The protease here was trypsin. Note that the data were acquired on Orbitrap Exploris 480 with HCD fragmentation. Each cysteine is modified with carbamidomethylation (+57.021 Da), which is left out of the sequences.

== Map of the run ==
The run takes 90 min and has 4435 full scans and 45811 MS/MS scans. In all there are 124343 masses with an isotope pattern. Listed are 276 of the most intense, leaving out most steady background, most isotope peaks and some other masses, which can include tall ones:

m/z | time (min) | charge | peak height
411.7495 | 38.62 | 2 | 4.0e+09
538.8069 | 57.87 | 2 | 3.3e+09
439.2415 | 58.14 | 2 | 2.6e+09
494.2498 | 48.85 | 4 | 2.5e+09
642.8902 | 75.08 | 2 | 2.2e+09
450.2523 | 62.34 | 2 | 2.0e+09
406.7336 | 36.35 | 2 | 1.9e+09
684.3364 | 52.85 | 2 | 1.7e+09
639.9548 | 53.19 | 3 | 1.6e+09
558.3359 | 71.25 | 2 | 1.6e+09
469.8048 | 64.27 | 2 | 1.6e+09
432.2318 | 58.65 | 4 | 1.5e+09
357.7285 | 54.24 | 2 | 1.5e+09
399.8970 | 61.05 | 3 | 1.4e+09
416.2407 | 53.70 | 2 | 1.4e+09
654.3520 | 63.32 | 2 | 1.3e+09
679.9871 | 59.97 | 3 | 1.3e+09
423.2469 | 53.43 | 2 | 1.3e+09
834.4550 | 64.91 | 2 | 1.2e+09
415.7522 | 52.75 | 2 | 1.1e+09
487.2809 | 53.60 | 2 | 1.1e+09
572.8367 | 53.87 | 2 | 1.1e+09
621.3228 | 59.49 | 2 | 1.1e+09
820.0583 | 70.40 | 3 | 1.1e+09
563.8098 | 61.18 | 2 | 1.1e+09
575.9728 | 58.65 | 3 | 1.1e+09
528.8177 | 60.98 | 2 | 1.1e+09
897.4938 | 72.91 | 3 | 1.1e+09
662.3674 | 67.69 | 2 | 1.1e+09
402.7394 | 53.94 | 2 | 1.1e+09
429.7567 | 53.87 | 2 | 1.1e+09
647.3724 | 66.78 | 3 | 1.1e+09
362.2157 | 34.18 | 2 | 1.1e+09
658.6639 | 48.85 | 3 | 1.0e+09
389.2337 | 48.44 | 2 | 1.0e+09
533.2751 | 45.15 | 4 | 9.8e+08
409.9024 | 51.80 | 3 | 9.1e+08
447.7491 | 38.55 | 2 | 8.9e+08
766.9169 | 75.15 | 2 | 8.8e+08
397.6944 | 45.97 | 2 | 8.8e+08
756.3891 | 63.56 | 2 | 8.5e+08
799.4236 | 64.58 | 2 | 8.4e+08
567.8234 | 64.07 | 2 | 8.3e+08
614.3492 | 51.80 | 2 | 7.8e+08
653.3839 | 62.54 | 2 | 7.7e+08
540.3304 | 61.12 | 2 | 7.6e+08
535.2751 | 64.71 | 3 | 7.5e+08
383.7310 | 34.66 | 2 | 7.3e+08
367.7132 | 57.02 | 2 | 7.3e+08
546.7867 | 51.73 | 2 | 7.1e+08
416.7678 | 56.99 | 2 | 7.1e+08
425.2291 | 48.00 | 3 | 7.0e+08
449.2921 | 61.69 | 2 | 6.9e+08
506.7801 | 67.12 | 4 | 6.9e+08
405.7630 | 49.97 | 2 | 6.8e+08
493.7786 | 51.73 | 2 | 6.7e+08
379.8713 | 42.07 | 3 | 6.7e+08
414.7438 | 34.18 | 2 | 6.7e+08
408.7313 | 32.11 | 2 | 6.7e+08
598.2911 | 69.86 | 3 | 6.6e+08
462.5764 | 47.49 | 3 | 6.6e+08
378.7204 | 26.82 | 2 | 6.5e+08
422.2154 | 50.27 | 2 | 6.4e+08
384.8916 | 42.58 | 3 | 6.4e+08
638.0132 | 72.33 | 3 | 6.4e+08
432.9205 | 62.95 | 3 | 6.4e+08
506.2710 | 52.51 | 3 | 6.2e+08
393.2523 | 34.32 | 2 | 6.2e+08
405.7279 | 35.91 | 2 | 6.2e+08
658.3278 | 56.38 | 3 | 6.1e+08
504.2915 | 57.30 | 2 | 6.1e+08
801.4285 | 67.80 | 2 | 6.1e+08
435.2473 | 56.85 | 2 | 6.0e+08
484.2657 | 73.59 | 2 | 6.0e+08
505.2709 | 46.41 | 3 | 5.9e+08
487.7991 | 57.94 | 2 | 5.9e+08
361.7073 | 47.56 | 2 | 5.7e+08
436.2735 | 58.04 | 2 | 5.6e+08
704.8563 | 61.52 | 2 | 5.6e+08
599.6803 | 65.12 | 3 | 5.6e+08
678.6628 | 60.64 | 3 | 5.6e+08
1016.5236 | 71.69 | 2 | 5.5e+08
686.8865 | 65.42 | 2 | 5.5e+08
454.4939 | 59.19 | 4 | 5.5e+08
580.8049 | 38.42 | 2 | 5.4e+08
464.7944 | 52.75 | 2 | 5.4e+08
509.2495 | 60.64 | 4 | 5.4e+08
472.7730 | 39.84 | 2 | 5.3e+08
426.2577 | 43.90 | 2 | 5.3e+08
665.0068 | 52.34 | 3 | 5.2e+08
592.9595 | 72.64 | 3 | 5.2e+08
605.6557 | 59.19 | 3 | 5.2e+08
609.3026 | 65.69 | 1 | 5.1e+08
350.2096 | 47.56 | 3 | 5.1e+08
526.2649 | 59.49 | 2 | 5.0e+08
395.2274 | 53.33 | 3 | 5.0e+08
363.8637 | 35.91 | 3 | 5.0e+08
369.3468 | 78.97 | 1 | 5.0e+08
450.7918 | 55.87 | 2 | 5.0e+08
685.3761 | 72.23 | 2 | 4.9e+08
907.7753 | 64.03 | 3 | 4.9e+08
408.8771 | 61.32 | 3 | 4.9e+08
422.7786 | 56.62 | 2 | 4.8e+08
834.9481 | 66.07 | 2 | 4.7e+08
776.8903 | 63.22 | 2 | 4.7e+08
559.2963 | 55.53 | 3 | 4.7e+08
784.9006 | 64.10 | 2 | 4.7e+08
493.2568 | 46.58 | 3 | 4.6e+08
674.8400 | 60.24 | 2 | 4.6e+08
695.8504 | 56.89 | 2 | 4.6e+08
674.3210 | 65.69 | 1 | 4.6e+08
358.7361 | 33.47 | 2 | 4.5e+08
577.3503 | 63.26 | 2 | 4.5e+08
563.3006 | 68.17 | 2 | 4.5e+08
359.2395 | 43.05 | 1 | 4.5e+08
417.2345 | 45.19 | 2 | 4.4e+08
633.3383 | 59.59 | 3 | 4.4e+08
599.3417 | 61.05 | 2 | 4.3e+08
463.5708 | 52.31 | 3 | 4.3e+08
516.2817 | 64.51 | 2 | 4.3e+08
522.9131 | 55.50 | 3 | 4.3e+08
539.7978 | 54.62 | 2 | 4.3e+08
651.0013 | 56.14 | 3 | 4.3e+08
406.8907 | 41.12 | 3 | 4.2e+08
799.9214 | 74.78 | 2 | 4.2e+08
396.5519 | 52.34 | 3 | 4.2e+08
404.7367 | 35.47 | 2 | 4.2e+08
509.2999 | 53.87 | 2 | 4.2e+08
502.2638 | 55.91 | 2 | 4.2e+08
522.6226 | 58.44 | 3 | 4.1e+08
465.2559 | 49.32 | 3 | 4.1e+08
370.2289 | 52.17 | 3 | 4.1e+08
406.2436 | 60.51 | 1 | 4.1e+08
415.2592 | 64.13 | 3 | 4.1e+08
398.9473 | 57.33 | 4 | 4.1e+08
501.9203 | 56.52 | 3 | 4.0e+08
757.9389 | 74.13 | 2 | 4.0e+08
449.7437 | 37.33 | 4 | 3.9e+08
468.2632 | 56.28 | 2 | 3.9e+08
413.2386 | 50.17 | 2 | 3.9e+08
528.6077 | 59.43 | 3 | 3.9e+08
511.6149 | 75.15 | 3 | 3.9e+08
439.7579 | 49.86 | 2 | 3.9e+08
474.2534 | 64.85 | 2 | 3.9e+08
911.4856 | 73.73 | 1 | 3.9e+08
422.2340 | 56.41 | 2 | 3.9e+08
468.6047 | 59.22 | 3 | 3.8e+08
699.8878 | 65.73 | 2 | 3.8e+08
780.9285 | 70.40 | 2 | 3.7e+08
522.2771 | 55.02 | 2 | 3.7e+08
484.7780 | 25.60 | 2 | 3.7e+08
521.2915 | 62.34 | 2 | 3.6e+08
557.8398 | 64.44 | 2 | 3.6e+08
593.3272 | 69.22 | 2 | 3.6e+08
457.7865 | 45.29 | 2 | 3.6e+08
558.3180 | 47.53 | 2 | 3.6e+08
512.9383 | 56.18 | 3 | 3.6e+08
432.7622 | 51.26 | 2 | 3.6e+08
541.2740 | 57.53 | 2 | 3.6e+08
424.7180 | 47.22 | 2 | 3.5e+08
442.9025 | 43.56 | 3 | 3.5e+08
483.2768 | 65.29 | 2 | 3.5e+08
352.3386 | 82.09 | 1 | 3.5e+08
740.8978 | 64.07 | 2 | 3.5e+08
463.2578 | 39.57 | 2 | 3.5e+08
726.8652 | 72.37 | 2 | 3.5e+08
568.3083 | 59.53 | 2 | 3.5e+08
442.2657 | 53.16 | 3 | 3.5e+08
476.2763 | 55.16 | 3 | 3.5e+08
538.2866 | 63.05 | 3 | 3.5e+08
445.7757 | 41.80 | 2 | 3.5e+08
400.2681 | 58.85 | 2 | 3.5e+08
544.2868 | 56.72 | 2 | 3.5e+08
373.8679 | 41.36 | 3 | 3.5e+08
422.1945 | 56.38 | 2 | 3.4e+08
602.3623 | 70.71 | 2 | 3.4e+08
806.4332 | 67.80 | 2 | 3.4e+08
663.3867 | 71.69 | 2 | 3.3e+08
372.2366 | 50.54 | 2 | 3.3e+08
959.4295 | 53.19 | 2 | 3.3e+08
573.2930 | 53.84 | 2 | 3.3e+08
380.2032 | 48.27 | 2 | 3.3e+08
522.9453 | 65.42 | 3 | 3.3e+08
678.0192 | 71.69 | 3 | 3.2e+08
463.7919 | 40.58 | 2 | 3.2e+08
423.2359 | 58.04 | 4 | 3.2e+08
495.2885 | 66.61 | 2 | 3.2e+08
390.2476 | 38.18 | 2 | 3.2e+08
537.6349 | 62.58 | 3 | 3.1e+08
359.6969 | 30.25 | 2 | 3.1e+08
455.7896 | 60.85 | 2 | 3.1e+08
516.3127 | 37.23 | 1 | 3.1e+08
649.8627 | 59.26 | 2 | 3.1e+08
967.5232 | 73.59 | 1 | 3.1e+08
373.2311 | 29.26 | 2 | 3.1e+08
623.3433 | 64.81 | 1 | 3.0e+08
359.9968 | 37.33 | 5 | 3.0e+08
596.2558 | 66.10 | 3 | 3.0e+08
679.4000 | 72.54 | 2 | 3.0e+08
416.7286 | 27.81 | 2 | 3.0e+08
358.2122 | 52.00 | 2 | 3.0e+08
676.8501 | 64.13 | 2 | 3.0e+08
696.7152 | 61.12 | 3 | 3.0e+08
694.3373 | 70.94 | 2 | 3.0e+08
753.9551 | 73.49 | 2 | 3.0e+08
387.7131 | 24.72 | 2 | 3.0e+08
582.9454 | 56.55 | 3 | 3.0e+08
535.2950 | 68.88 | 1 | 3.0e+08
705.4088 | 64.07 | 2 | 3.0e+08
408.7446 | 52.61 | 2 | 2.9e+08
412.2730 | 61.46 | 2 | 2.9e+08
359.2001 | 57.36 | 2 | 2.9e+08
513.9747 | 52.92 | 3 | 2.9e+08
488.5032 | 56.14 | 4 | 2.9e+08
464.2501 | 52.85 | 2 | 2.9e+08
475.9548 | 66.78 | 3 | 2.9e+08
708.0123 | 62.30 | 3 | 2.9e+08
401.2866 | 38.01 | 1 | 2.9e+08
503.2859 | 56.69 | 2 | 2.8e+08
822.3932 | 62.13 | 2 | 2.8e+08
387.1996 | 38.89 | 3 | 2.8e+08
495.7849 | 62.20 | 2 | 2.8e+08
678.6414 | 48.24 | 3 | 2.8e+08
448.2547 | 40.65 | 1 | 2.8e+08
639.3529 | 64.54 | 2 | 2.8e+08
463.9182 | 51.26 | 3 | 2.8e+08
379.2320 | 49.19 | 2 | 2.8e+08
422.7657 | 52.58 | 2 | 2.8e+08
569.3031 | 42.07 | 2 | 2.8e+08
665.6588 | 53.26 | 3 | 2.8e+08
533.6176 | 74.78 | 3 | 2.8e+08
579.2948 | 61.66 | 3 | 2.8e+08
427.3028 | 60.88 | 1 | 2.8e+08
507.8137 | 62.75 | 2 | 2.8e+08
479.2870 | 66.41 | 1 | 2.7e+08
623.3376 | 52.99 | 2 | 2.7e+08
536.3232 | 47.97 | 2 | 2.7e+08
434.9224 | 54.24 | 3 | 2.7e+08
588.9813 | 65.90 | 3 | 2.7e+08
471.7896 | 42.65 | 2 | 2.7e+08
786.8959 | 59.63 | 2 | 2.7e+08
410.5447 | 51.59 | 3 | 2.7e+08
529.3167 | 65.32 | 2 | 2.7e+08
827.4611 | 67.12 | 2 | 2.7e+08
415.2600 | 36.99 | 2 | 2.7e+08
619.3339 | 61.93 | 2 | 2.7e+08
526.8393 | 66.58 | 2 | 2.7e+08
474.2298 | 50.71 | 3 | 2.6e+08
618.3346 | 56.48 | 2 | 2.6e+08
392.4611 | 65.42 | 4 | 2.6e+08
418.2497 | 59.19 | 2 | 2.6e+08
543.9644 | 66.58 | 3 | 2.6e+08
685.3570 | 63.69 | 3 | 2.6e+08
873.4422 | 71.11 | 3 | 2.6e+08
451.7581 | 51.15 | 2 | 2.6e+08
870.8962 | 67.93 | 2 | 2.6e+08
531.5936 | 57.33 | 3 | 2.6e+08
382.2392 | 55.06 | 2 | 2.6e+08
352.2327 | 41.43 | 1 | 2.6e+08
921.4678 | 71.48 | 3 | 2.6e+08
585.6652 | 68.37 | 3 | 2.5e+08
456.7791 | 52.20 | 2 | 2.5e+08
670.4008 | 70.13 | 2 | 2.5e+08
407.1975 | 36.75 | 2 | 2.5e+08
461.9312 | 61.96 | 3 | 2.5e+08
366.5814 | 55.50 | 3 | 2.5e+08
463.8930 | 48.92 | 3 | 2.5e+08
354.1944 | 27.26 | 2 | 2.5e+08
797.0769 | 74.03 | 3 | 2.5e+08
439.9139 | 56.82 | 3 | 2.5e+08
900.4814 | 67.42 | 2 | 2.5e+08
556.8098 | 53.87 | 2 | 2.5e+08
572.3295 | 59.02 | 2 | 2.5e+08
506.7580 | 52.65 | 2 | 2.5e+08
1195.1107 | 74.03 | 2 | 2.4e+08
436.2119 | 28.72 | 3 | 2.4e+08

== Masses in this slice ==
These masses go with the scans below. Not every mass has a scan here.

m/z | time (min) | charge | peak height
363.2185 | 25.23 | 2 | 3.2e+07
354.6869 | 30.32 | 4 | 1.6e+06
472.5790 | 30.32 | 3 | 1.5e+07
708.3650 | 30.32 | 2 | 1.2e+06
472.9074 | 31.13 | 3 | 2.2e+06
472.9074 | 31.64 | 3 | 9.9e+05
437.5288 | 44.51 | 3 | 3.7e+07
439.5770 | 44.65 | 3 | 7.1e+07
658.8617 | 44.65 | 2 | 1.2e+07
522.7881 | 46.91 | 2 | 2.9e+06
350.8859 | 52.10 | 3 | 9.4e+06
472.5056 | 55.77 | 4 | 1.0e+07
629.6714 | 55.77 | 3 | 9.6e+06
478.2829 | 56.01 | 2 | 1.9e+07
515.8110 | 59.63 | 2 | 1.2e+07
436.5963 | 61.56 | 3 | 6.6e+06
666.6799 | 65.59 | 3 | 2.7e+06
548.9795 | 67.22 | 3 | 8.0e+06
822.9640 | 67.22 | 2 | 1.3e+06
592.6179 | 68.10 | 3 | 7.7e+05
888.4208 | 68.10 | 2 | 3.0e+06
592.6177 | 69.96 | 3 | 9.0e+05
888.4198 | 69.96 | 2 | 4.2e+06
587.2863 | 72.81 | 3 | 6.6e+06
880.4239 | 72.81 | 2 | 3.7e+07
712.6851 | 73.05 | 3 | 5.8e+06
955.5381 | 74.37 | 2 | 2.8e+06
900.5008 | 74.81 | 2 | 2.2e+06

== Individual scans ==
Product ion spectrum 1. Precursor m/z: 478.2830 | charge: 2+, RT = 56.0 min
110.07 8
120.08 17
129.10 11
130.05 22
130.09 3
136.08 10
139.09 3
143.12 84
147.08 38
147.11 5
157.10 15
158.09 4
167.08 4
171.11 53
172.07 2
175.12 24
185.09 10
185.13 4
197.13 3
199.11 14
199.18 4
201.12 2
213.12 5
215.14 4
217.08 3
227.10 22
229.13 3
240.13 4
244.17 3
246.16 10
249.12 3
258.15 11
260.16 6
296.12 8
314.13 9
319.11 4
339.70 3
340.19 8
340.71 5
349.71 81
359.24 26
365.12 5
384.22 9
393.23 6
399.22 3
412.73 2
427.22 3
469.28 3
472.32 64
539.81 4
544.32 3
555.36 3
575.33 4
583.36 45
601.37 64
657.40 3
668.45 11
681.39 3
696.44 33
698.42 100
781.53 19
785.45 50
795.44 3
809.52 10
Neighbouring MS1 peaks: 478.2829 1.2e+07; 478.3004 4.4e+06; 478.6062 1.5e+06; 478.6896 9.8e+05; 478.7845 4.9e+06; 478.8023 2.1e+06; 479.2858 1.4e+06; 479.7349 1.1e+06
ID: GLSPEILAR
Confidence: confident, 99%
Peak annotations: 175.12 (y1), 246.16 (y2), 359.24 (y3), 472.32 (y4), 601.37 (y5), 698.42 (y6), 349.71 (y6^2+), 785.45 (y7), 393.23 (y7^2+), 171.11 (b2), 258.15 (b3), 158.09 (y1-17), 229.13 (y2-17), 583.36 (y5-18), 681.39 (y6-17), 340.71 (y6-18^2+), 384.22 (y7-18^2+), 240.13 (b3-18), 143.12 (a2), 469.28 (precursor-18^2+), 157.10 (int(SP-28)), 167.08 (int(SP-18)), 185.09 (int(SP)), 185.13 (int(LA)), 199.11 (int(PE-28)), 201.12 (int(LS)), 227.10 (int(PE)), 296.12 (int(SPE-18)), 314.13 (int(SPE)), 340.19 (int(PEI)), 427.22 (int(LSPE))

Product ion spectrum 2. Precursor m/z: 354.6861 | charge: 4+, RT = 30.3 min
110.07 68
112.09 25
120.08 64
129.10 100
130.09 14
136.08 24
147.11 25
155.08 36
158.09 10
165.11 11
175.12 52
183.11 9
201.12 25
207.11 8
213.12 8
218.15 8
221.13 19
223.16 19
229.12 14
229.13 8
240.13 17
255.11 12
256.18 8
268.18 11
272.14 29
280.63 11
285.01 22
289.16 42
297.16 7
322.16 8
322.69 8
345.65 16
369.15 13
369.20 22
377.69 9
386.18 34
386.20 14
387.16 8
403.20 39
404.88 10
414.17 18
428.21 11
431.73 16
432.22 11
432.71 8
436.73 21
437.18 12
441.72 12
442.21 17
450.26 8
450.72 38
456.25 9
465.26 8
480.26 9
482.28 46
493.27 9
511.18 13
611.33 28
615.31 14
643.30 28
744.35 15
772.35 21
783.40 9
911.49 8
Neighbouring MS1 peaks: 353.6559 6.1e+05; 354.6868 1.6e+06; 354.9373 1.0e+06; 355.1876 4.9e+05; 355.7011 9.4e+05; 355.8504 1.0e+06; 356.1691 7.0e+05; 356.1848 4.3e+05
ID: KEVEREELNNR
Confidence: confident, 99%
Peak annotations: 175.12 (y1), 289.16 (y2), 403.20 (y3), 386.20 (b6^2+), 450.72 (b7^2+), 158.09 (y1-17), 272.14 (y2-17), 386.18 (y3-17), 240.13 (b2-18), 377.69 (b6-17^2+), 441.72 (b7-18^2+), 442.21 (b7-17^2+), 112.09 (imm. R-17)

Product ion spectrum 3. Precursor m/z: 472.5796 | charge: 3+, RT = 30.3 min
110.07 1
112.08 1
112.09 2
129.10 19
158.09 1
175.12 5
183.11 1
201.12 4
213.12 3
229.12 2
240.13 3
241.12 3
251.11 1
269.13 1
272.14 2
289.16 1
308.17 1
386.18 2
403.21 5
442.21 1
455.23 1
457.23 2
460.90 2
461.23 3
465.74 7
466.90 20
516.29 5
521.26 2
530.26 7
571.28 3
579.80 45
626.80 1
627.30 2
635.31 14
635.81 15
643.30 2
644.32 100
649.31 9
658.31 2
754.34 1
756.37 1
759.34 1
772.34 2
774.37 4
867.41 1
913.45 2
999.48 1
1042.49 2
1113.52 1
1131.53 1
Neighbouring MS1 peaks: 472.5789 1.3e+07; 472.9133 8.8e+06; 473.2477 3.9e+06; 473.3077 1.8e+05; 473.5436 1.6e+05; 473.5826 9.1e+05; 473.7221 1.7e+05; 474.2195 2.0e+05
Same neutral mass as scan 2, at another charge and at about the same time. Recurring here: scan 2's y1, y2 and y3.
ID: KEVEREELNNR
Confidence: confident, 99%
Peak annotations: 175.12 (y1), 289.16 (y2), 403.21 (y3), 516.29 (y4), 774.37 (y6), 465.74 (y7^2+), 530.26 (y8^2+), 579.80 (y9^2+), 644.32 (y10^2+), 158.09 (y1-17), 272.14 (y2-17), 386.18 (y3-17), 913.45 (y7-17), 457.23 (y7-17^2+), 1042.49 (y8-17), 521.26 (y8-18^2+), 571.28 (y9-17^2+), 635.31 (y10-18^2+), 635.81 (y10-17^2+), 240.13 (b2-18), 241.12 (b2-17), 442.21 (b7-17^2+), 466.90 (precursor-17^3+), 201.12 (int(EV-28)), 229.12 (int(EV)), 112.09 (imm. R-17)

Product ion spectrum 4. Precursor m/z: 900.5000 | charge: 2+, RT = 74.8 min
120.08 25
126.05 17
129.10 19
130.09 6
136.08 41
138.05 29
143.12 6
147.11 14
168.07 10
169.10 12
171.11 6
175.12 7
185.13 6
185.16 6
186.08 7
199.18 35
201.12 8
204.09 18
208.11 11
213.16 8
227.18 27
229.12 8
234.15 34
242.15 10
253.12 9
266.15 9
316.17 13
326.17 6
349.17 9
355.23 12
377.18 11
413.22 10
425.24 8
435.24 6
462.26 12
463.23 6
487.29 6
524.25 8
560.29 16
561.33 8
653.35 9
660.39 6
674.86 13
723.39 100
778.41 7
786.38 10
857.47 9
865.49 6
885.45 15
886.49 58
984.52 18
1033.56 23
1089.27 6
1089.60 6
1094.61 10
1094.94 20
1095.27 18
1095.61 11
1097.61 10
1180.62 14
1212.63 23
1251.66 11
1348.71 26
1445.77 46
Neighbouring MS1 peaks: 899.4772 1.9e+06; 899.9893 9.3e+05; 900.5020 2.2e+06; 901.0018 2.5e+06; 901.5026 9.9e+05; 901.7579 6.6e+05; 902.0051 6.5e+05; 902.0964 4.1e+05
ID: ILQPPAFFPEVVLDSK
Confidence: confident, 99%
Peak annotations: 147.11 (y1), 234.15 (y2), 462.26 (y4), 660.39 (y6), 886.49 (y8), 1033.56 (y9), 1180.62 (y10), 1251.66 (y11), 1348.71 (y12), 674.86 (y12^2+), 1445.77 (y13), 723.39 (y13^2+), 227.18 (b2), 355.23 (b3), 129.10 (y1-18), 130.09 (y1-17), 435.24 (y8-17^2+), 778.41 (y14-18^2+), 199.18 (a2), 169.10 (int(PA)), 185.16 (int(VL-28)), 201.12 (int(EV-28)), 213.16 (int(VL)), 229.12 (int(EV)), 242.15 (int(LQ)), 266.15 (int(PPA)), 316.17 (int(PAF)), 326.17 (int(PEV)), 413.22 (int(PPAF)), 425.24 (int(PEVV)), 463.23 (int(PAFF)), 560.29 (int(PPAFF)), 653.35 (int(PEVVLD)), 120.08 (imm. F)

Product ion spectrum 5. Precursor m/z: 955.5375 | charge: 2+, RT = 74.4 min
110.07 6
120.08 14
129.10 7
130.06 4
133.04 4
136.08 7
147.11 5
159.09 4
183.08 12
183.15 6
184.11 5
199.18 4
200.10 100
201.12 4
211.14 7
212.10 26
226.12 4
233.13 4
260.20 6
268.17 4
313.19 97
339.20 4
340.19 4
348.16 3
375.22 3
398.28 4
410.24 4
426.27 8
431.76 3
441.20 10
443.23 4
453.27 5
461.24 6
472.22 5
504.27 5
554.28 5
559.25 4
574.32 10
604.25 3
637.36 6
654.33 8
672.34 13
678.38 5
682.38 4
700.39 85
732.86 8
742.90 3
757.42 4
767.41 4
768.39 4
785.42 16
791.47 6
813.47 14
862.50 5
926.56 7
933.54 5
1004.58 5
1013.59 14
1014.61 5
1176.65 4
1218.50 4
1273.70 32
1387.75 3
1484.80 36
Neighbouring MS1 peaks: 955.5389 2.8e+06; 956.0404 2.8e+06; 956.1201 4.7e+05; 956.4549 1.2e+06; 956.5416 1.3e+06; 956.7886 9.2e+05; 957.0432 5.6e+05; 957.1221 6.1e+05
ID: AQLLPNPYSLIPVEDLK
Confidence: confident, 99%
Peak annotations: 147.11 (y1), 260.20 (y2), 375.22 (y3), 504.27 (y4), 700.39 (y6), 813.47 (y7), 926.56 (y8), 1013.59 (y9), 1176.65 (y10), 1273.70 (y11), 1387.75 (y12), 1484.80 (y13), 742.90 (y13^2+), 200.10 (b2), 313.19 (b3), 426.27 (b4), 129.10 (y1-18), 682.38 (y6-18), 183.08 (b2-17), 398.28 (a4), 183.15 (int(LP-28)), 184.11 (int(PN-28)), 201.12 (int(SL)), 211.14 (int(LP)), 212.10 (int(PN)), 348.16 (int(PYS)), 441.20 (int(PVED)), 461.24 (int(PYSL)), 472.22 (int(PNPY)), 554.28 (int(PVEDL)), 559.25 (int(PNPYS)), 574.32 (int(PYSLI)), 672.34 (int(PNPYSL)), 136.08 (imm. Y)

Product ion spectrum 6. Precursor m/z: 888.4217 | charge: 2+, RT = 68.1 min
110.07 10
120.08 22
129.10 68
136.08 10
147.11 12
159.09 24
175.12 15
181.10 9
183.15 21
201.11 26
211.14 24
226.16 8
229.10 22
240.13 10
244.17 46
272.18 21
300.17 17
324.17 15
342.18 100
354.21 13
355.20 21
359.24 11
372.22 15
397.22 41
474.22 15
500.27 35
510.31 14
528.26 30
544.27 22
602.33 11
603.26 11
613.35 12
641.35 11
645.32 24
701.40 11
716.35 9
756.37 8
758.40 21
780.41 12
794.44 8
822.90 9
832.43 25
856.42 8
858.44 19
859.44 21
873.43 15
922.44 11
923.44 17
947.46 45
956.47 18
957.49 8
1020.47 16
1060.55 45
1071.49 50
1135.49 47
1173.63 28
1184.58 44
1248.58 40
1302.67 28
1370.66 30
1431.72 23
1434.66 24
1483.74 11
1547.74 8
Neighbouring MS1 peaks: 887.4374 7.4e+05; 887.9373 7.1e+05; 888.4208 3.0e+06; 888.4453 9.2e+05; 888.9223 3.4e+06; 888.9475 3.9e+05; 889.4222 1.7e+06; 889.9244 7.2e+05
ID: MPLWIDM(ox)DLTGDQPK
Confidence: confident, 99%
Peak annotations: 147.11 (y1), 244.17 (y2), 372.22 (y3), 544.27 (y5), 645.32 (y6), 758.40 (y7), 873.43 (y8), 1020.47 (y9), 1135.49 (y10), 1248.58 (y11), 1434.66 (y12), 1547.74 (y13), 822.90 (y14^2+), 229.10 (b2), 342.18 (b3), 528.26 (b4), 641.35 (b5), 756.37 (b6), 129.10 (y1-18), 226.16 (y2-18), 354.21 (y3-18), 355.20 (y3-17), 956.47 (y9-64), 1071.49 (y10-64), 1184.58 (y11-64), 1370.66 (y12-64), 1483.74 (y13-64), 324.17 (b3-18), 201.11 (a2), 500.27 (a4), 613.35 (a5), 856.42 (precursor-64^2+), 397.22 (int(PLW)), 510.31 (int(PLWI)), 159.09 (imm. W)

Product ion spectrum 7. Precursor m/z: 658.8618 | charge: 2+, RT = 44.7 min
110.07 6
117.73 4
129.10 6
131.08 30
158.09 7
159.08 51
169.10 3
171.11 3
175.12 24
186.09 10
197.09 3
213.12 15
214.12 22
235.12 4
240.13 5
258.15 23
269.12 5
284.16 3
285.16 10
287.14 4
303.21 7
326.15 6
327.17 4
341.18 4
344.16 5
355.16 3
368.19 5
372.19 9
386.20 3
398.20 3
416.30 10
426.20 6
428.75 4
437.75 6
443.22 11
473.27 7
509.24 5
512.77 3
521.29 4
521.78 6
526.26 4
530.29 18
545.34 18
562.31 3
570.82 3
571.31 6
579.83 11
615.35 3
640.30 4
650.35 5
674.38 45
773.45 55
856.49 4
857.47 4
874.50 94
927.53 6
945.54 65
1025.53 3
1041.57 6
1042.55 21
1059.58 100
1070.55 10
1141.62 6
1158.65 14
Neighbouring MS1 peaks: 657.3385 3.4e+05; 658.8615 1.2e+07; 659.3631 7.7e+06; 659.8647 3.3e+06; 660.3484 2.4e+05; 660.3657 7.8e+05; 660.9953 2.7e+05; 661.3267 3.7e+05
ID: SAVNATVEEIKR
Confidence: confident, 99%
Peak annotations: 175.12 (y1), 303.21 (y2), 416.30 (y3), 545.34 (y4), 674.38 (y5), 773.45 (y6), 874.50 (y7), 437.75 (y7^2+), 945.54 (y8), 473.27 (y8^2+), 1059.58 (y9), 530.29 (y9^2+), 1158.65 (y10), 579.83 (y10^2+), 615.35 (y11^2+), 159.08 (b2), 258.15 (b3), 372.19 (b4), 443.22 (b5), 158.09 (y1-17), 856.49 (y7-18), 857.47 (y7-17), 428.75 (y7-18^2+), 927.53 (y8-18), 1041.57 (y9-18), 1042.55 (y9-17), 521.29 (y9-18^2+), 521.78 (y9-17^2+), 1141.62 (y10-17), 570.82 (y10-18^2+), 571.31 (y10-17^2+), 240.13 (b3-18), 355.16 (b4-17), 426.20 (b5-17), 526.26 (b6-18), 131.08 (a2), 650.35 (precursor-17^2+), 171.11 (int(AV)), 186.09 (int(NA)), 214.12 (int(VN)), 269.12 (int(NAT-18)), 285.16 (int(AVN)), 287.14 (int(NAT)), 386.20 (int(VNAT))

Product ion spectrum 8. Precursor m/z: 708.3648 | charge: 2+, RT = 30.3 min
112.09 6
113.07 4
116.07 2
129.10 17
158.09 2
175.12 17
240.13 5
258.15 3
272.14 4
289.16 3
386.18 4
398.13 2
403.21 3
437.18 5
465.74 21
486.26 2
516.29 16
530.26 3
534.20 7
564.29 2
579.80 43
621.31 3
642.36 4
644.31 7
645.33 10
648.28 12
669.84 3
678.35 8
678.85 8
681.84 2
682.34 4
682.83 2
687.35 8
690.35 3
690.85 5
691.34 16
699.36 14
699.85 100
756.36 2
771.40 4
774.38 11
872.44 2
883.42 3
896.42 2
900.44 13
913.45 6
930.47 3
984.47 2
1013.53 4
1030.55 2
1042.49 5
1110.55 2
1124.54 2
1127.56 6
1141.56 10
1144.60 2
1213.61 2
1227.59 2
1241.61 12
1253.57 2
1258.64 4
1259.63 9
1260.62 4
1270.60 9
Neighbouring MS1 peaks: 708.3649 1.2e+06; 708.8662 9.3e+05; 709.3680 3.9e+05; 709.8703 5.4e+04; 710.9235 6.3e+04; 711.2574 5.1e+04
The same neutral mass as scan 2, at another charge and at about the same time. Shared peaks include that scan's y1, y2 and y3.
ID: KEVEREELNNR
Confidence: confident, 99%
Peak annotations: 175.12 (y1), 289.16 (y2), 403.21 (y3), 516.29 (y4), 645.33 (y5), 774.38 (y6), 930.47 (y7), 465.74 (y7^2+), 530.26 (y8^2+), 579.80 (y9^2+), 644.31 (y10^2+), 258.15 (b2), 486.26 (b4), 642.36 (b5), 771.40 (b6), 900.44 (b7), 1013.53 (b8), 1127.56 (b9), 564.29 (b9^2+), 1241.61 (b10), 621.31 (b10^2+), 158.09 (y1-17), 272.14 (y2-17), 386.18 (y3-17), 756.36 (y6-18), 913.45 (y7-17), 1042.49 (y8-17), 1141.56 (y9-17), 1270.60 (y10-17), 240.13 (b2-18), 883.42 (b7-17), 1110.55 (b9-17), 872.44 (a7), 1213.61 (a10), 699.36 (precursor-18^2+), 699.85 (precursor-17^2+), 112.09 (imm. R-17)

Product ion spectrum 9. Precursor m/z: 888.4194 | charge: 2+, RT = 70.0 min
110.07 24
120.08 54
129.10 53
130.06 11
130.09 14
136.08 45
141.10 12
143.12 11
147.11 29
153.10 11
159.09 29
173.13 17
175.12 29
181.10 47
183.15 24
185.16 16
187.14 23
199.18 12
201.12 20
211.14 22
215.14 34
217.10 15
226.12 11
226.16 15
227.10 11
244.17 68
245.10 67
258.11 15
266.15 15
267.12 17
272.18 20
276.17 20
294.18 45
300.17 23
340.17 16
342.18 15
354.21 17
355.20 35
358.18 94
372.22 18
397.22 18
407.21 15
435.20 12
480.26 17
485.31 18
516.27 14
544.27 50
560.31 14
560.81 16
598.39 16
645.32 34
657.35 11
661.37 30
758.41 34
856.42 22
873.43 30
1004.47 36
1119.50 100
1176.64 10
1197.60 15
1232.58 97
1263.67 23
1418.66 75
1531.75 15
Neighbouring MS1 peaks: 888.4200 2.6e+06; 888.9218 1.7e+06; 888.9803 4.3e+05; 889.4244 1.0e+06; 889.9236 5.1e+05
The same precursor as scan 6, but 2 min later. A modification may sit on another residue here, which would move the fragments between the two sites. Shared peaks include that scan's y1, y2, y3, y6, y7 and y8.
ID: M(ox)PLWIDMDLTGDQPK
Confidence: confident, 99%
Peak annotations: 147.11 (y1), 244.17 (y2), 372.22 (y3), 645.32 (y6), 758.41 (y7), 873.43 (y8), 1004.47 (y9), 1119.50 (y10), 1418.66 (y12), 1531.75 (y13), 245.10 (b2), 358.18 (b3), 657.35 (b5), 1232.58 (b10), 129.10 (y1-18), 130.09 (y1-17), 226.16 (y2-18), 354.21 (y3-18), 355.20 (y3-17), 181.10 (b2-64), 294.18 (b3-64), 340.17 (b3-18), 480.26 (b4-64), 217.10 (a2), 856.42 (precursor-64^2+), 183.15 (int(PL-28)), 187.14 (int(LT-28)), 211.14 (int(PL)), 215.14 (int(LT)), 226.12 (int(QP)), 272.18 (int(LW-28)), 300.17 (int(LW)), 159.09 (imm. W)

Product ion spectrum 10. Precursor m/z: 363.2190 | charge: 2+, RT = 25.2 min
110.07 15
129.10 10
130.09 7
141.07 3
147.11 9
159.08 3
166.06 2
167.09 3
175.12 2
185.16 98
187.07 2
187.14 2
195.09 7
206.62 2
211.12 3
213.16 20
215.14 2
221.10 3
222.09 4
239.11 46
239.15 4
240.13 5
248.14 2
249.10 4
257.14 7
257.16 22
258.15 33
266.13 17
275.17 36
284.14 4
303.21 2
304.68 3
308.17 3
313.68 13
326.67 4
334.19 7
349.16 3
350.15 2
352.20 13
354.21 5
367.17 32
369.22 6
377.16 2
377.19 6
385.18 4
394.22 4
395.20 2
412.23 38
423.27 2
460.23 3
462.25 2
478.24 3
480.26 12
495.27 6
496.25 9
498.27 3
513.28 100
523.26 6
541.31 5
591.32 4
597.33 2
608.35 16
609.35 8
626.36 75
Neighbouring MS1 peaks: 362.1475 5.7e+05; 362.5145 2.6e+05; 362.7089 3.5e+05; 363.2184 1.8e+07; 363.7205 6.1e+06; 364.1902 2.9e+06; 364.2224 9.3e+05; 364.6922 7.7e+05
ID: unassigned

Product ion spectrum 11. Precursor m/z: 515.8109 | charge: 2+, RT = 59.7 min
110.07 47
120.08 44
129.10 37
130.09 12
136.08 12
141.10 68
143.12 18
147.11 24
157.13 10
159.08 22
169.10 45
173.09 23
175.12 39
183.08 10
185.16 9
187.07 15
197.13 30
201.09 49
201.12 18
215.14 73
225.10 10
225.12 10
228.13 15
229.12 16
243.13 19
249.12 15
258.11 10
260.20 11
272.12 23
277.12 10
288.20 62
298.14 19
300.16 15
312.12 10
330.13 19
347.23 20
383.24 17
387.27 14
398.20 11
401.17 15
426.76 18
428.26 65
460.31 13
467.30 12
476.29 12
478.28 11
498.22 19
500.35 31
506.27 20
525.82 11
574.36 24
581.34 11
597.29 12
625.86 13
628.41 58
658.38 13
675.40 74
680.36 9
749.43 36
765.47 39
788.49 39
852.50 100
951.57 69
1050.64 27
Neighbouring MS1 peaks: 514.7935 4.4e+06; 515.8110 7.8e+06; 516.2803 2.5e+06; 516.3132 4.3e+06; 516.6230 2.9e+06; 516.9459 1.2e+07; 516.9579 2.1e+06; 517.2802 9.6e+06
ID: ELLTNLSIK
Confidence: confident, 99%
Peak annotations: 147.11 (y1), 260.20 (y2), 347.23 (y3), 460.31 (y4), 574.36 (y5), 675.40 (y6), 788.49 (y7), 243.13 (b2), 129.10 (y1-18), 130.09 (y1-17), 225.12 (b2-18), 215.14 (a2)

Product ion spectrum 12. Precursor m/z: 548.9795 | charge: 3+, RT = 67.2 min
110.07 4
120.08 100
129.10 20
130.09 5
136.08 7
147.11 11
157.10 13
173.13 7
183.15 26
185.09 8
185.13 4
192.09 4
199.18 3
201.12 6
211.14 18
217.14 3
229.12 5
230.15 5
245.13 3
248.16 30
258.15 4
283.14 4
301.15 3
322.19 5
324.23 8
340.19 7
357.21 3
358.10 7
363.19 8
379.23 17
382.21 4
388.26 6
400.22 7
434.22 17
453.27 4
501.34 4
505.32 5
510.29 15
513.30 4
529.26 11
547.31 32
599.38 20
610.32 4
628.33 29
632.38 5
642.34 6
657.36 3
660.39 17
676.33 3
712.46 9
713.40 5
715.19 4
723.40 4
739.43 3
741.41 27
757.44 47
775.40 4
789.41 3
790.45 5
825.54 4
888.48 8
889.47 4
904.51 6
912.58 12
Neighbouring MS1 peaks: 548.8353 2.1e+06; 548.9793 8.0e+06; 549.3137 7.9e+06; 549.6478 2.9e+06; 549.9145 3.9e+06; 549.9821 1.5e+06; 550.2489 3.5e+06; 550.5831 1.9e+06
ID: GDKVEVIFPIIADTK
Confidence: confident, 99%
Peak annotations: 147.11 (y1), 248.16 (y2), 363.19 (y3), 434.22 (y4), 547.31 (y5), 660.39 (y6), 757.44 (y7), 379.23 (y7^2+), 904.51 (y8), 301.15 (b3), 400.22 (b4), 529.26 (b5), 628.33 (b6), 741.41 (b7), 888.48 (b8), 129.10 (y1-18), 130.09 (y1-17), 230.15 (y2-18), 322.19 (y6-17^2+), 739.43 (y7-18), 283.14 (b3-18), 382.21 (b4-18), 610.32 (b6-18), 723.40 (b7-18), 183.15 (int(PI-28)), 185.13 (int(IA)), 201.12 (int(VE-28)), 211.14 (int(PI)), 229.12 (int(VE)), 245.13 (int(FP)), 324.23 (int(PII)), 357.21 (int(KVE)), 510.29 (int(PIIAD)), 120.08 (imm. F)

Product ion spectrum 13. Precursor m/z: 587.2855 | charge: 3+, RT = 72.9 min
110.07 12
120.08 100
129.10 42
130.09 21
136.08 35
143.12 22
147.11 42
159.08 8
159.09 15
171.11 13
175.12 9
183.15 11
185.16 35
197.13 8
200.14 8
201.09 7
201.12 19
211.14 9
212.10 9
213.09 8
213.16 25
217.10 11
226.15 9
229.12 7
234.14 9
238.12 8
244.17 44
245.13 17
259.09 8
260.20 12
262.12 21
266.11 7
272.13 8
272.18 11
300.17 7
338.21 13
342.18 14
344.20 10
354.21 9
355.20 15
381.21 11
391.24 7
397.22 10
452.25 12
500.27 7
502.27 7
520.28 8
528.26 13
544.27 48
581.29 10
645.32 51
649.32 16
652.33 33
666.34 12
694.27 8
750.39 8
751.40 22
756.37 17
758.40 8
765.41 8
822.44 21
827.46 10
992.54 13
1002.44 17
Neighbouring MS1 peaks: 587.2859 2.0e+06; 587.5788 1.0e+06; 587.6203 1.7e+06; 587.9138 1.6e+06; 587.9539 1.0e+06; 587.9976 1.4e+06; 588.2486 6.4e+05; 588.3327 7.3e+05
Against scan 9, the neutral mass is about 15.99 Da lighter. Recurring here: scan 9's y1, y2, y6 and y7. Shifted by that mass: scan 9's b3 to 342.18.
ID: MPLWIDMDLTGDQPK
Confidence: confident, 99%
Peak annotations: 147.11 (y1), 244.17 (y2), 544.27 (y5), 645.32 (y6), 758.40 (y7), 342.18 (b3), 528.26 (b4), 756.37 (b6), 1002.44 (b8), 129.10 (y1-18), 130.09 (y1-17), 226.15 (y2-18), 354.21 (y3-18), 355.20 (y3-17), 500.27 (a4), 397.22 (int(PLW)), 159.09 (imm. W)

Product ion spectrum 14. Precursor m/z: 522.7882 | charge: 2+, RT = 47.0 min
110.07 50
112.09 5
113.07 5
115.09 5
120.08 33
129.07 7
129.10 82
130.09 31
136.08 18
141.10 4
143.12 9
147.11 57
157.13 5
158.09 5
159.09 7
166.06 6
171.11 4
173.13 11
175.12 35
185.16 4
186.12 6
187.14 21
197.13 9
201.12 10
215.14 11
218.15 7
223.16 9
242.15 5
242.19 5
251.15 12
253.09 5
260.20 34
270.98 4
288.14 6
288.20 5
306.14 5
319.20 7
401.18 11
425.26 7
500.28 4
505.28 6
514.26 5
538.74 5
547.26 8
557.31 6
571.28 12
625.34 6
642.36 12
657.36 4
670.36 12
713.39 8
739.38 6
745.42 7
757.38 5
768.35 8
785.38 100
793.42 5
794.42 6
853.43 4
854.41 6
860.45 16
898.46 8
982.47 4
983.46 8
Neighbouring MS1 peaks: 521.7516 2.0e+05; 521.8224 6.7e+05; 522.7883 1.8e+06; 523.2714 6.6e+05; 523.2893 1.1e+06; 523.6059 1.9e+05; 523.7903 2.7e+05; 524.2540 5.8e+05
ID: REDLGVDLK
Confidence: confident, 99%
Peak annotations: 147.11 (y1), 260.20 (y2), 401.18 (b3), 514.26 (b4), 571.28 (b5), 670.36 (b6), 785.38 (b7), 898.46 (b8), 129.10 (y1-18), 130.09 (y1-17), 242.19 (y2-18), 768.35 (b7-17), 642.36 (a6), 757.38 (a7), 112.09 (imm. R-17)

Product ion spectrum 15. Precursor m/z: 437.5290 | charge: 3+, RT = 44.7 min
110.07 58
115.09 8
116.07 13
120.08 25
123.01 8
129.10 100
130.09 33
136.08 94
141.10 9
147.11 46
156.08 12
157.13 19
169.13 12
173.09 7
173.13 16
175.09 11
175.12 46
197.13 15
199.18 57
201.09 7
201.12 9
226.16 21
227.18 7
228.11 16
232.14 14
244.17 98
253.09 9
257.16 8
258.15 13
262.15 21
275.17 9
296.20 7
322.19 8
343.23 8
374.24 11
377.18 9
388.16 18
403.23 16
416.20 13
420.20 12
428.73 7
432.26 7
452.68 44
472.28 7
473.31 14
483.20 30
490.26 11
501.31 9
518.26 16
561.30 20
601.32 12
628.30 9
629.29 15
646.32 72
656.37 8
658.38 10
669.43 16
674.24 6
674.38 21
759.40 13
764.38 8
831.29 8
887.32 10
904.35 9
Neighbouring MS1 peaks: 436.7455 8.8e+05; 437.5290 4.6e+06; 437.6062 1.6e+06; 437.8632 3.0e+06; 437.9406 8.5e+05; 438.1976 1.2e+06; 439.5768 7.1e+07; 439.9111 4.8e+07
ID: unidentified

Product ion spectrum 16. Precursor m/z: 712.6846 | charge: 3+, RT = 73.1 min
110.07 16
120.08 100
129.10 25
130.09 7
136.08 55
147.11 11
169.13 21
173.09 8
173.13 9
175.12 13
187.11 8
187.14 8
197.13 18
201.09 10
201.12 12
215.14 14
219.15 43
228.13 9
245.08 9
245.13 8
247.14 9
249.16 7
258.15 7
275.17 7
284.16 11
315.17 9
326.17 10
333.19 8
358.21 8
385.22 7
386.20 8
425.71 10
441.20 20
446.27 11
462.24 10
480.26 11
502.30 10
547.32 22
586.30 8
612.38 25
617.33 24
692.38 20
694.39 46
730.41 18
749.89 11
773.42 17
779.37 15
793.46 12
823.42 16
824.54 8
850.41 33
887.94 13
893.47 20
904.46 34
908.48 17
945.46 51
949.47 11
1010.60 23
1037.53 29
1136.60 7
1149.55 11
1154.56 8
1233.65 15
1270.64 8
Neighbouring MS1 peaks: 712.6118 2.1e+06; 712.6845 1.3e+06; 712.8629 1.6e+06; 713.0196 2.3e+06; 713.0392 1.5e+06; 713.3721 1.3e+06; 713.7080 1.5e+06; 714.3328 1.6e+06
ID: FVDEFDLVGEIWEERPR
Confidence: confident, 99%
Peak annotations: 175.12 (y1), 586.30 (y9^2+), 692.38 (y11^2+), 749.89 (y12^2+), 823.42 (y13^2+), 887.94 (y14^2+), 945.46 (y15^2+), 247.14 (b2), 1154.56 (y9-17), 219.15 (a2), 120.08 (imm. F)

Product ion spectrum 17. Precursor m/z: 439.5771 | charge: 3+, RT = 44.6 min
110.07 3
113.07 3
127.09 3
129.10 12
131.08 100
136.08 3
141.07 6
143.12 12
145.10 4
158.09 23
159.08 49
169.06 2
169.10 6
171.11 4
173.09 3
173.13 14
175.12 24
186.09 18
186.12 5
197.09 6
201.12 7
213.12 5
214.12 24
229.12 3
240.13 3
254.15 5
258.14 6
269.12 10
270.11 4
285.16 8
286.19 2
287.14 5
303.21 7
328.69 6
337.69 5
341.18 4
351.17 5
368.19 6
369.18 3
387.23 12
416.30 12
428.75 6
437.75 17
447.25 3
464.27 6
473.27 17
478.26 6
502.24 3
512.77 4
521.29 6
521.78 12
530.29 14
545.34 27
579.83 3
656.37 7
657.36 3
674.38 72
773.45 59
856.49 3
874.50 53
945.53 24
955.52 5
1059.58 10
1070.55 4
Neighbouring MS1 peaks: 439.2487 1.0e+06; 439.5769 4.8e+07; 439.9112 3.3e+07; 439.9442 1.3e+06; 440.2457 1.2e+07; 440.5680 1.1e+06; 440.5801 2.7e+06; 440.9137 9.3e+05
Same neutral mass as scan 7, at another charge and at about the same time. Shared peaks include that scan's y6, y7, y7^2+, y8, y8^2+, y9, y9^2+ and y10^2+.
ID: SAVNATVEEIKR
Confidence: confident, 99%
Peak annotations: 175.12 (y1), 303.21 (y2), 416.30 (y3), 545.34 (y4), 674.38 (y5), 337.69 (y5^2+), 773.45 (y6), 387.23 (y6^2+), 874.50 (y7), 437.75 (y7^2+), 945.53 (y8), 473.27 (y8^2+), 1059.58 (y9), 530.29 (y9^2+), 579.83 (y10^2+), 159.08 (b2), 258.14 (b3), 158.09 (y1-17), 286.19 (y2-17), 656.37 (y5-18), 328.69 (y5-18^2+), 856.49 (y7-18), 428.75 (y7-18^2+), 464.27 (y8-18^2+), 521.29 (y9-18^2+), 521.78 (y9-17^2+), 141.07 (b2-18), 240.13 (b3-18), 131.08 (a2), 143.12 (int(AV-28)), 145.10 (int(AT-28)), 171.11 (int(AV)), 173.09 (int(AT)), 173.13 (int(TV-28)), 186.09 (int(NA)), 186.12 (int(VN-28)), 201.12 (int(TV)), 214.12 (int(VN)), 229.12 (int(VE)), 269.12 (int(NAT-18)), 285.16 (int(AVN)), 287.14 (int(NAT))

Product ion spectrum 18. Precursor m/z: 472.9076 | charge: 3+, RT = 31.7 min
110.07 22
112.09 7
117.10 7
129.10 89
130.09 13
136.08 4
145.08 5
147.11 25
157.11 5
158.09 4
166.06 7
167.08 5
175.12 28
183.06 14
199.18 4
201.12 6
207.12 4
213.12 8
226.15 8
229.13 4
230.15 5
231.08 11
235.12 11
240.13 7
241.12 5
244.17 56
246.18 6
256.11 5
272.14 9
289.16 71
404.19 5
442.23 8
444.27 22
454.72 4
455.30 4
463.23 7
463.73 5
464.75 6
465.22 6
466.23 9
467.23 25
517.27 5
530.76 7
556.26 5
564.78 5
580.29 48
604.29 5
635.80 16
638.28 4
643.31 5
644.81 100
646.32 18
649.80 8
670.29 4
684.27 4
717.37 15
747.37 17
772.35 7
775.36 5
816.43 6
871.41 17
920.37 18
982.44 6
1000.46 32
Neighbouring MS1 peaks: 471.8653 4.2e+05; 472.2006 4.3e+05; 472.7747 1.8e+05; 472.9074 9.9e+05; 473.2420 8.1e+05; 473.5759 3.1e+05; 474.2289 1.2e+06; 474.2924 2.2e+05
Compared with scan 3, the neutral mass is about 0.98 Da heavier. Shared peaks include scan 3's y1 and y2. Moved by the same mass, divided by the ion's charge: scan 3's y3 to 404.19, y4 to 517.27, y6 to 775.36, y7^2+ to 466.23, y8^2+ to 530.76.
ID: KEVEREELN(deam)NR
Confidence: confident, 99%
Peak annotations: 175.12 (y1), 289.16 (y2), 404.19 (y3), 517.27 (y4), 646.32 (y5), 775.36 (y6), 466.23 (y7^2+), 530.76 (y8^2+), 580.29 (y9^2+), 644.81 (y10^2+), 564.78 (b9^2+), 157.11 (y1-18), 158.09 (y1-17), 272.14 (y2-17), 635.80 (y10-18^2+), 240.13 (b2-18), 241.12 (b2-17), 235.12 (b4-17^2+), 556.26 (b9-17^2+), 230.15 (a2), 467.23 (precursor-17^3+), 112.09 (imm. R-17)

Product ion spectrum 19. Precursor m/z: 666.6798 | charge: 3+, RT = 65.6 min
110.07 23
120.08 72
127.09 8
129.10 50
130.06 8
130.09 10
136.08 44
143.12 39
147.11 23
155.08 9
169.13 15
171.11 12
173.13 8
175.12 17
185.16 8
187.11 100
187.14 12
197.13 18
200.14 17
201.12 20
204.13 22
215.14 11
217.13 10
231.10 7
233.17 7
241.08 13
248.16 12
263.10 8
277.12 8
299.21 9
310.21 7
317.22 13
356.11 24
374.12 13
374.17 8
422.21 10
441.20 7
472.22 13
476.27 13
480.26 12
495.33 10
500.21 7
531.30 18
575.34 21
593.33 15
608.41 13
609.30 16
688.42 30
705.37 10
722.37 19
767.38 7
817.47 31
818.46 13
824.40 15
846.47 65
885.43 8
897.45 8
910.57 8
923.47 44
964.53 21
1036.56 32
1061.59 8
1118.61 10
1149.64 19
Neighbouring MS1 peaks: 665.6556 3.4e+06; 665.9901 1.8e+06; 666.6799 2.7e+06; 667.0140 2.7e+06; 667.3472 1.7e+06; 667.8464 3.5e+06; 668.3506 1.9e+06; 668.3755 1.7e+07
ID: AKVPVIFDENYEFEIGK
Confidence: confident, 99%
Peak annotations: 147.11 (y1), 204.13 (y2), 317.22 (y3), 593.33 (y5), 722.37 (y6), 885.43 (y7), 200.14 (b2), 299.21 (b3), 495.33 (b5), 608.41 (b6), 129.10 (y1-18), 130.09 (y1-17), 187.11 (y2-17), 310.21 (int(PVI)), 120.08 (imm. F), 136.08 (imm. Y)

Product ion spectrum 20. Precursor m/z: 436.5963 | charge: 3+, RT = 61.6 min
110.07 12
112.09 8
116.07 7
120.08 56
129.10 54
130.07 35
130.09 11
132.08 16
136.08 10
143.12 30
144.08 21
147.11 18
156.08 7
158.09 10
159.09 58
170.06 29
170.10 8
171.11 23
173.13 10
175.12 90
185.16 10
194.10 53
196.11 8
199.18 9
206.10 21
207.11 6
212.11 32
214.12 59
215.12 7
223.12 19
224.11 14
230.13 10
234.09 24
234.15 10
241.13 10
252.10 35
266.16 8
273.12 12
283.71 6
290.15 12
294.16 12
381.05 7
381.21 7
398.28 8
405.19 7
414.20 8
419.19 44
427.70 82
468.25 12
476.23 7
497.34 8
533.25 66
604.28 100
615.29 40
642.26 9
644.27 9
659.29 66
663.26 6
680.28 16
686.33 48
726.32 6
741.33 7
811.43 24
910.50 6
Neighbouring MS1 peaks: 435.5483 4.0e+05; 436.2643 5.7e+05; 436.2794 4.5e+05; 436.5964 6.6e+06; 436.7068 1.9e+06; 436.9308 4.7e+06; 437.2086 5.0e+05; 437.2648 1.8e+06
ID: VAVKVPVFSFSK
Confidence: fairly confident, 90%
Peak annotations: 147.11 (y1), 234.15 (y2), 381.21 (y3), 468.25 (y4), 811.43 (y7), 910.50 (y8), 171.11 (b2), 398.28 (b4), 497.34 (b5), 129.10 (y1-18), 130.09 (y1-17), 143.12 (a2), 120.08 (imm. F)

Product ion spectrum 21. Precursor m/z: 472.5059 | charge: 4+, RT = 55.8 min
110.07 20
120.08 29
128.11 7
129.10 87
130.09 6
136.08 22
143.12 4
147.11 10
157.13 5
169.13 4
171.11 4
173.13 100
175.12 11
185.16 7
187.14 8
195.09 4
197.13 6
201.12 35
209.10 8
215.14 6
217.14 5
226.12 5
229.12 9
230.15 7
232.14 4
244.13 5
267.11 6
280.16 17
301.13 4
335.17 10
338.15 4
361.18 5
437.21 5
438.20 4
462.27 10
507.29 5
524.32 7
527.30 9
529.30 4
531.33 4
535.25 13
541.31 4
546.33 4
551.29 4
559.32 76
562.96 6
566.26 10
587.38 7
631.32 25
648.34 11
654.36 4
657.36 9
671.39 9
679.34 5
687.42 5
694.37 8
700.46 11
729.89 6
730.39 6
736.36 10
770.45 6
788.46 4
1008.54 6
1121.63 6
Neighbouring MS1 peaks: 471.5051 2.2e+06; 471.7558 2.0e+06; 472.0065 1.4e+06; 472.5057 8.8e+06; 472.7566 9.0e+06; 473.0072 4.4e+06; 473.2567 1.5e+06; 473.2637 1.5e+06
ID: SIDIAHELGYTKPSISR
Confidence: confident, 99%
Peak annotations: 175.12 (y1), 462.27 (y4), 559.32 (y5), 280.16 (y5^2+), 687.42 (y6), 788.46 (y7), 1008.54 (y9), 1121.63 (y10), 694.37 (y12^2+), 729.89 (y13^2+), 562.96 (y15^3+), 201.12 (b2), 541.31 (y5-18), 770.45 (y7-18), 173.13 (a2), 143.12 (int(LG-28)), 171.11 (int(LG)), 209.10 (int(AH)), 229.12 (int(ID)), 230.15 (int(TK)), 267.11 (int(HE)), 338.15 (int(AHE)), 437.21 (int(DIAH)), 110.07 (imm. H), 136.08 (imm. Y), 730.39 (y13^2+ isotope)

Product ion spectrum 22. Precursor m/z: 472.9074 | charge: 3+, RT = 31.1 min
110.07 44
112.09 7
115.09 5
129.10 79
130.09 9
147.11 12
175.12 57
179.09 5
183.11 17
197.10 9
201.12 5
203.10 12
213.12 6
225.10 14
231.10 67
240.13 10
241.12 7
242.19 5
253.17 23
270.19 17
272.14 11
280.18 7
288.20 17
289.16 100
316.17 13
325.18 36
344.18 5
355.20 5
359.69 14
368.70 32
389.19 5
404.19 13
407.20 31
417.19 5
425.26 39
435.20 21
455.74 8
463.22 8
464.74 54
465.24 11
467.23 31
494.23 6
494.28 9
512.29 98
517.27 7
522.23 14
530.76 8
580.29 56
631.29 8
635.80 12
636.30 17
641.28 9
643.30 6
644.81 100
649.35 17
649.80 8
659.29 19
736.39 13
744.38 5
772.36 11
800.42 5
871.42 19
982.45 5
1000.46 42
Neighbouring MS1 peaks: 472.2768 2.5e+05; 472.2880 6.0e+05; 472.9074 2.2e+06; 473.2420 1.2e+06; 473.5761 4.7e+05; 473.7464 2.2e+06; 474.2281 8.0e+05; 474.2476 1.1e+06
The same precursor as scan 18. Shared peaks include scan 18's y1, y2, y3, y4, y8^2+, y9^2+ and y10^2+.
ID: KEVEREELN(deam)NR
Confidence: confident, 98%
Peak annotations: 175.12 (y1), 289.16 (y2), 404.19 (y3), 517.27 (y4), 530.76 (y8^2+), 580.29 (y9^2+), 644.81 (y10^2+), 272.14 (y2-17), 635.80 (y10-18^2+), 636.30 (y10-17^2+), 240.13 (b2-18), 241.12 (b2-17), 467.23 (precursor-17^3+), 112.09 (imm. R-17)

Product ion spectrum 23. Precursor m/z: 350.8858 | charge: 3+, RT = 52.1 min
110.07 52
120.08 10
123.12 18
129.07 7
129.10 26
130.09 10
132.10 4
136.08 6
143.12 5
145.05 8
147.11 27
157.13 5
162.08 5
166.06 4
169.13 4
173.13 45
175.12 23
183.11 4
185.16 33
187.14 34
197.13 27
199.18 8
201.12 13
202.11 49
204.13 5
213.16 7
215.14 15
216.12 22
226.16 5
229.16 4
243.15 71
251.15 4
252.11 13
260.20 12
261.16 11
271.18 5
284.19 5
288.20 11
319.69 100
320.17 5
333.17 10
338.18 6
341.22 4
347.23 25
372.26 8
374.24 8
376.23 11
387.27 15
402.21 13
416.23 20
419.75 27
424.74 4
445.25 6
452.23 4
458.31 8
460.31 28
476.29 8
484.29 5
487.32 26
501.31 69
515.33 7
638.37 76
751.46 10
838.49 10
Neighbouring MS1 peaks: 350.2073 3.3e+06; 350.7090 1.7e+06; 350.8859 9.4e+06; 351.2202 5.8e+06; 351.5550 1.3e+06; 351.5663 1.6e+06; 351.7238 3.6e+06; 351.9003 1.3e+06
ID: VLSIHNVIR
Confidence: confident, 99%
Peak annotations: 175.12 (y1), 288.20 (y2), 387.27 (y3), 501.31 (y4), 638.37 (y5), 319.69 (y5^2+), 751.46 (y6), 376.23 (y6^2+), 838.49 (y7), 419.75 (y7^2+), 476.29 (y8^2+), 213.16 (b2), 271.18 (y2-17), 484.29 (y4-17), 185.16 (a2), 173.13 (int(LS-28)), 183.11 (int(LS-18)), 201.12 (int(LS)), 251.15 (int(IH)), 252.11 (int(HN)), 320.17 (int(SIH-18)), 338.18 (int(SIH)), 452.23 (int(SIHN)), 110.07 (imm. H)

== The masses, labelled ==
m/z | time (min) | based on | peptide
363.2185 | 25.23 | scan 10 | not assigned
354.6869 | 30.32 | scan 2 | KEVEREELNNR
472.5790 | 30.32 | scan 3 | KEVEREELNNR
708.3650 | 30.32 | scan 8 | KEVEREELNNR
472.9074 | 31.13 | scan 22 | KEVEREELN(deam)NR
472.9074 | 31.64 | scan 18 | KEVEREELN(deam)NR
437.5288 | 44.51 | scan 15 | not assigned
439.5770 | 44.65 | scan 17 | SAVNATVEEIKR
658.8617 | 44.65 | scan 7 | SAVNATVEEIKR
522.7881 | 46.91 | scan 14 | REDLGVDLK
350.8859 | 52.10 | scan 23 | VLSIHNVIR
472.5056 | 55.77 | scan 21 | SIDIAHELGYTKPSISR
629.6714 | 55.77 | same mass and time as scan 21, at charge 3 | SIDIAHELGYTKPSISR
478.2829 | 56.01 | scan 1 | GLSPEILAR
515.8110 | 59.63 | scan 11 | ELLTNLSIK
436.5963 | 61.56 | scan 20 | VAVKVPVFSFSK
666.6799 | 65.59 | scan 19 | AKVPVIFDENYEFEIGK
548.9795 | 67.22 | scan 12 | GDKVEVIFPIIADTK
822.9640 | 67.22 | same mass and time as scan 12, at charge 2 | GDKVEVIFPIIADTK
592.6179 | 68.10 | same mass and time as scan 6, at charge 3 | MPLWIDM(ox)DLTGDQPK
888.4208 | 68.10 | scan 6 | MPLWIDM(ox)DLTGDQPK
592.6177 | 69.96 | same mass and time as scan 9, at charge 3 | M(ox)PLWIDMDLTGDQPK
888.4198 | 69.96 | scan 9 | M(ox)PLWIDMDLTGDQPK
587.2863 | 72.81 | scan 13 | MPLWIDMDLTGDQPK
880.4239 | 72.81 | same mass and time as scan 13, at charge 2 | MPLWIDMDLTGDQPK
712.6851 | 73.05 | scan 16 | FVDEFDLVGEIWEERPR
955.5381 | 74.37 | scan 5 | AQLLPNPYSLIPVEDLK
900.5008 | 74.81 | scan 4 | ILQPPAFFPEVVLDSK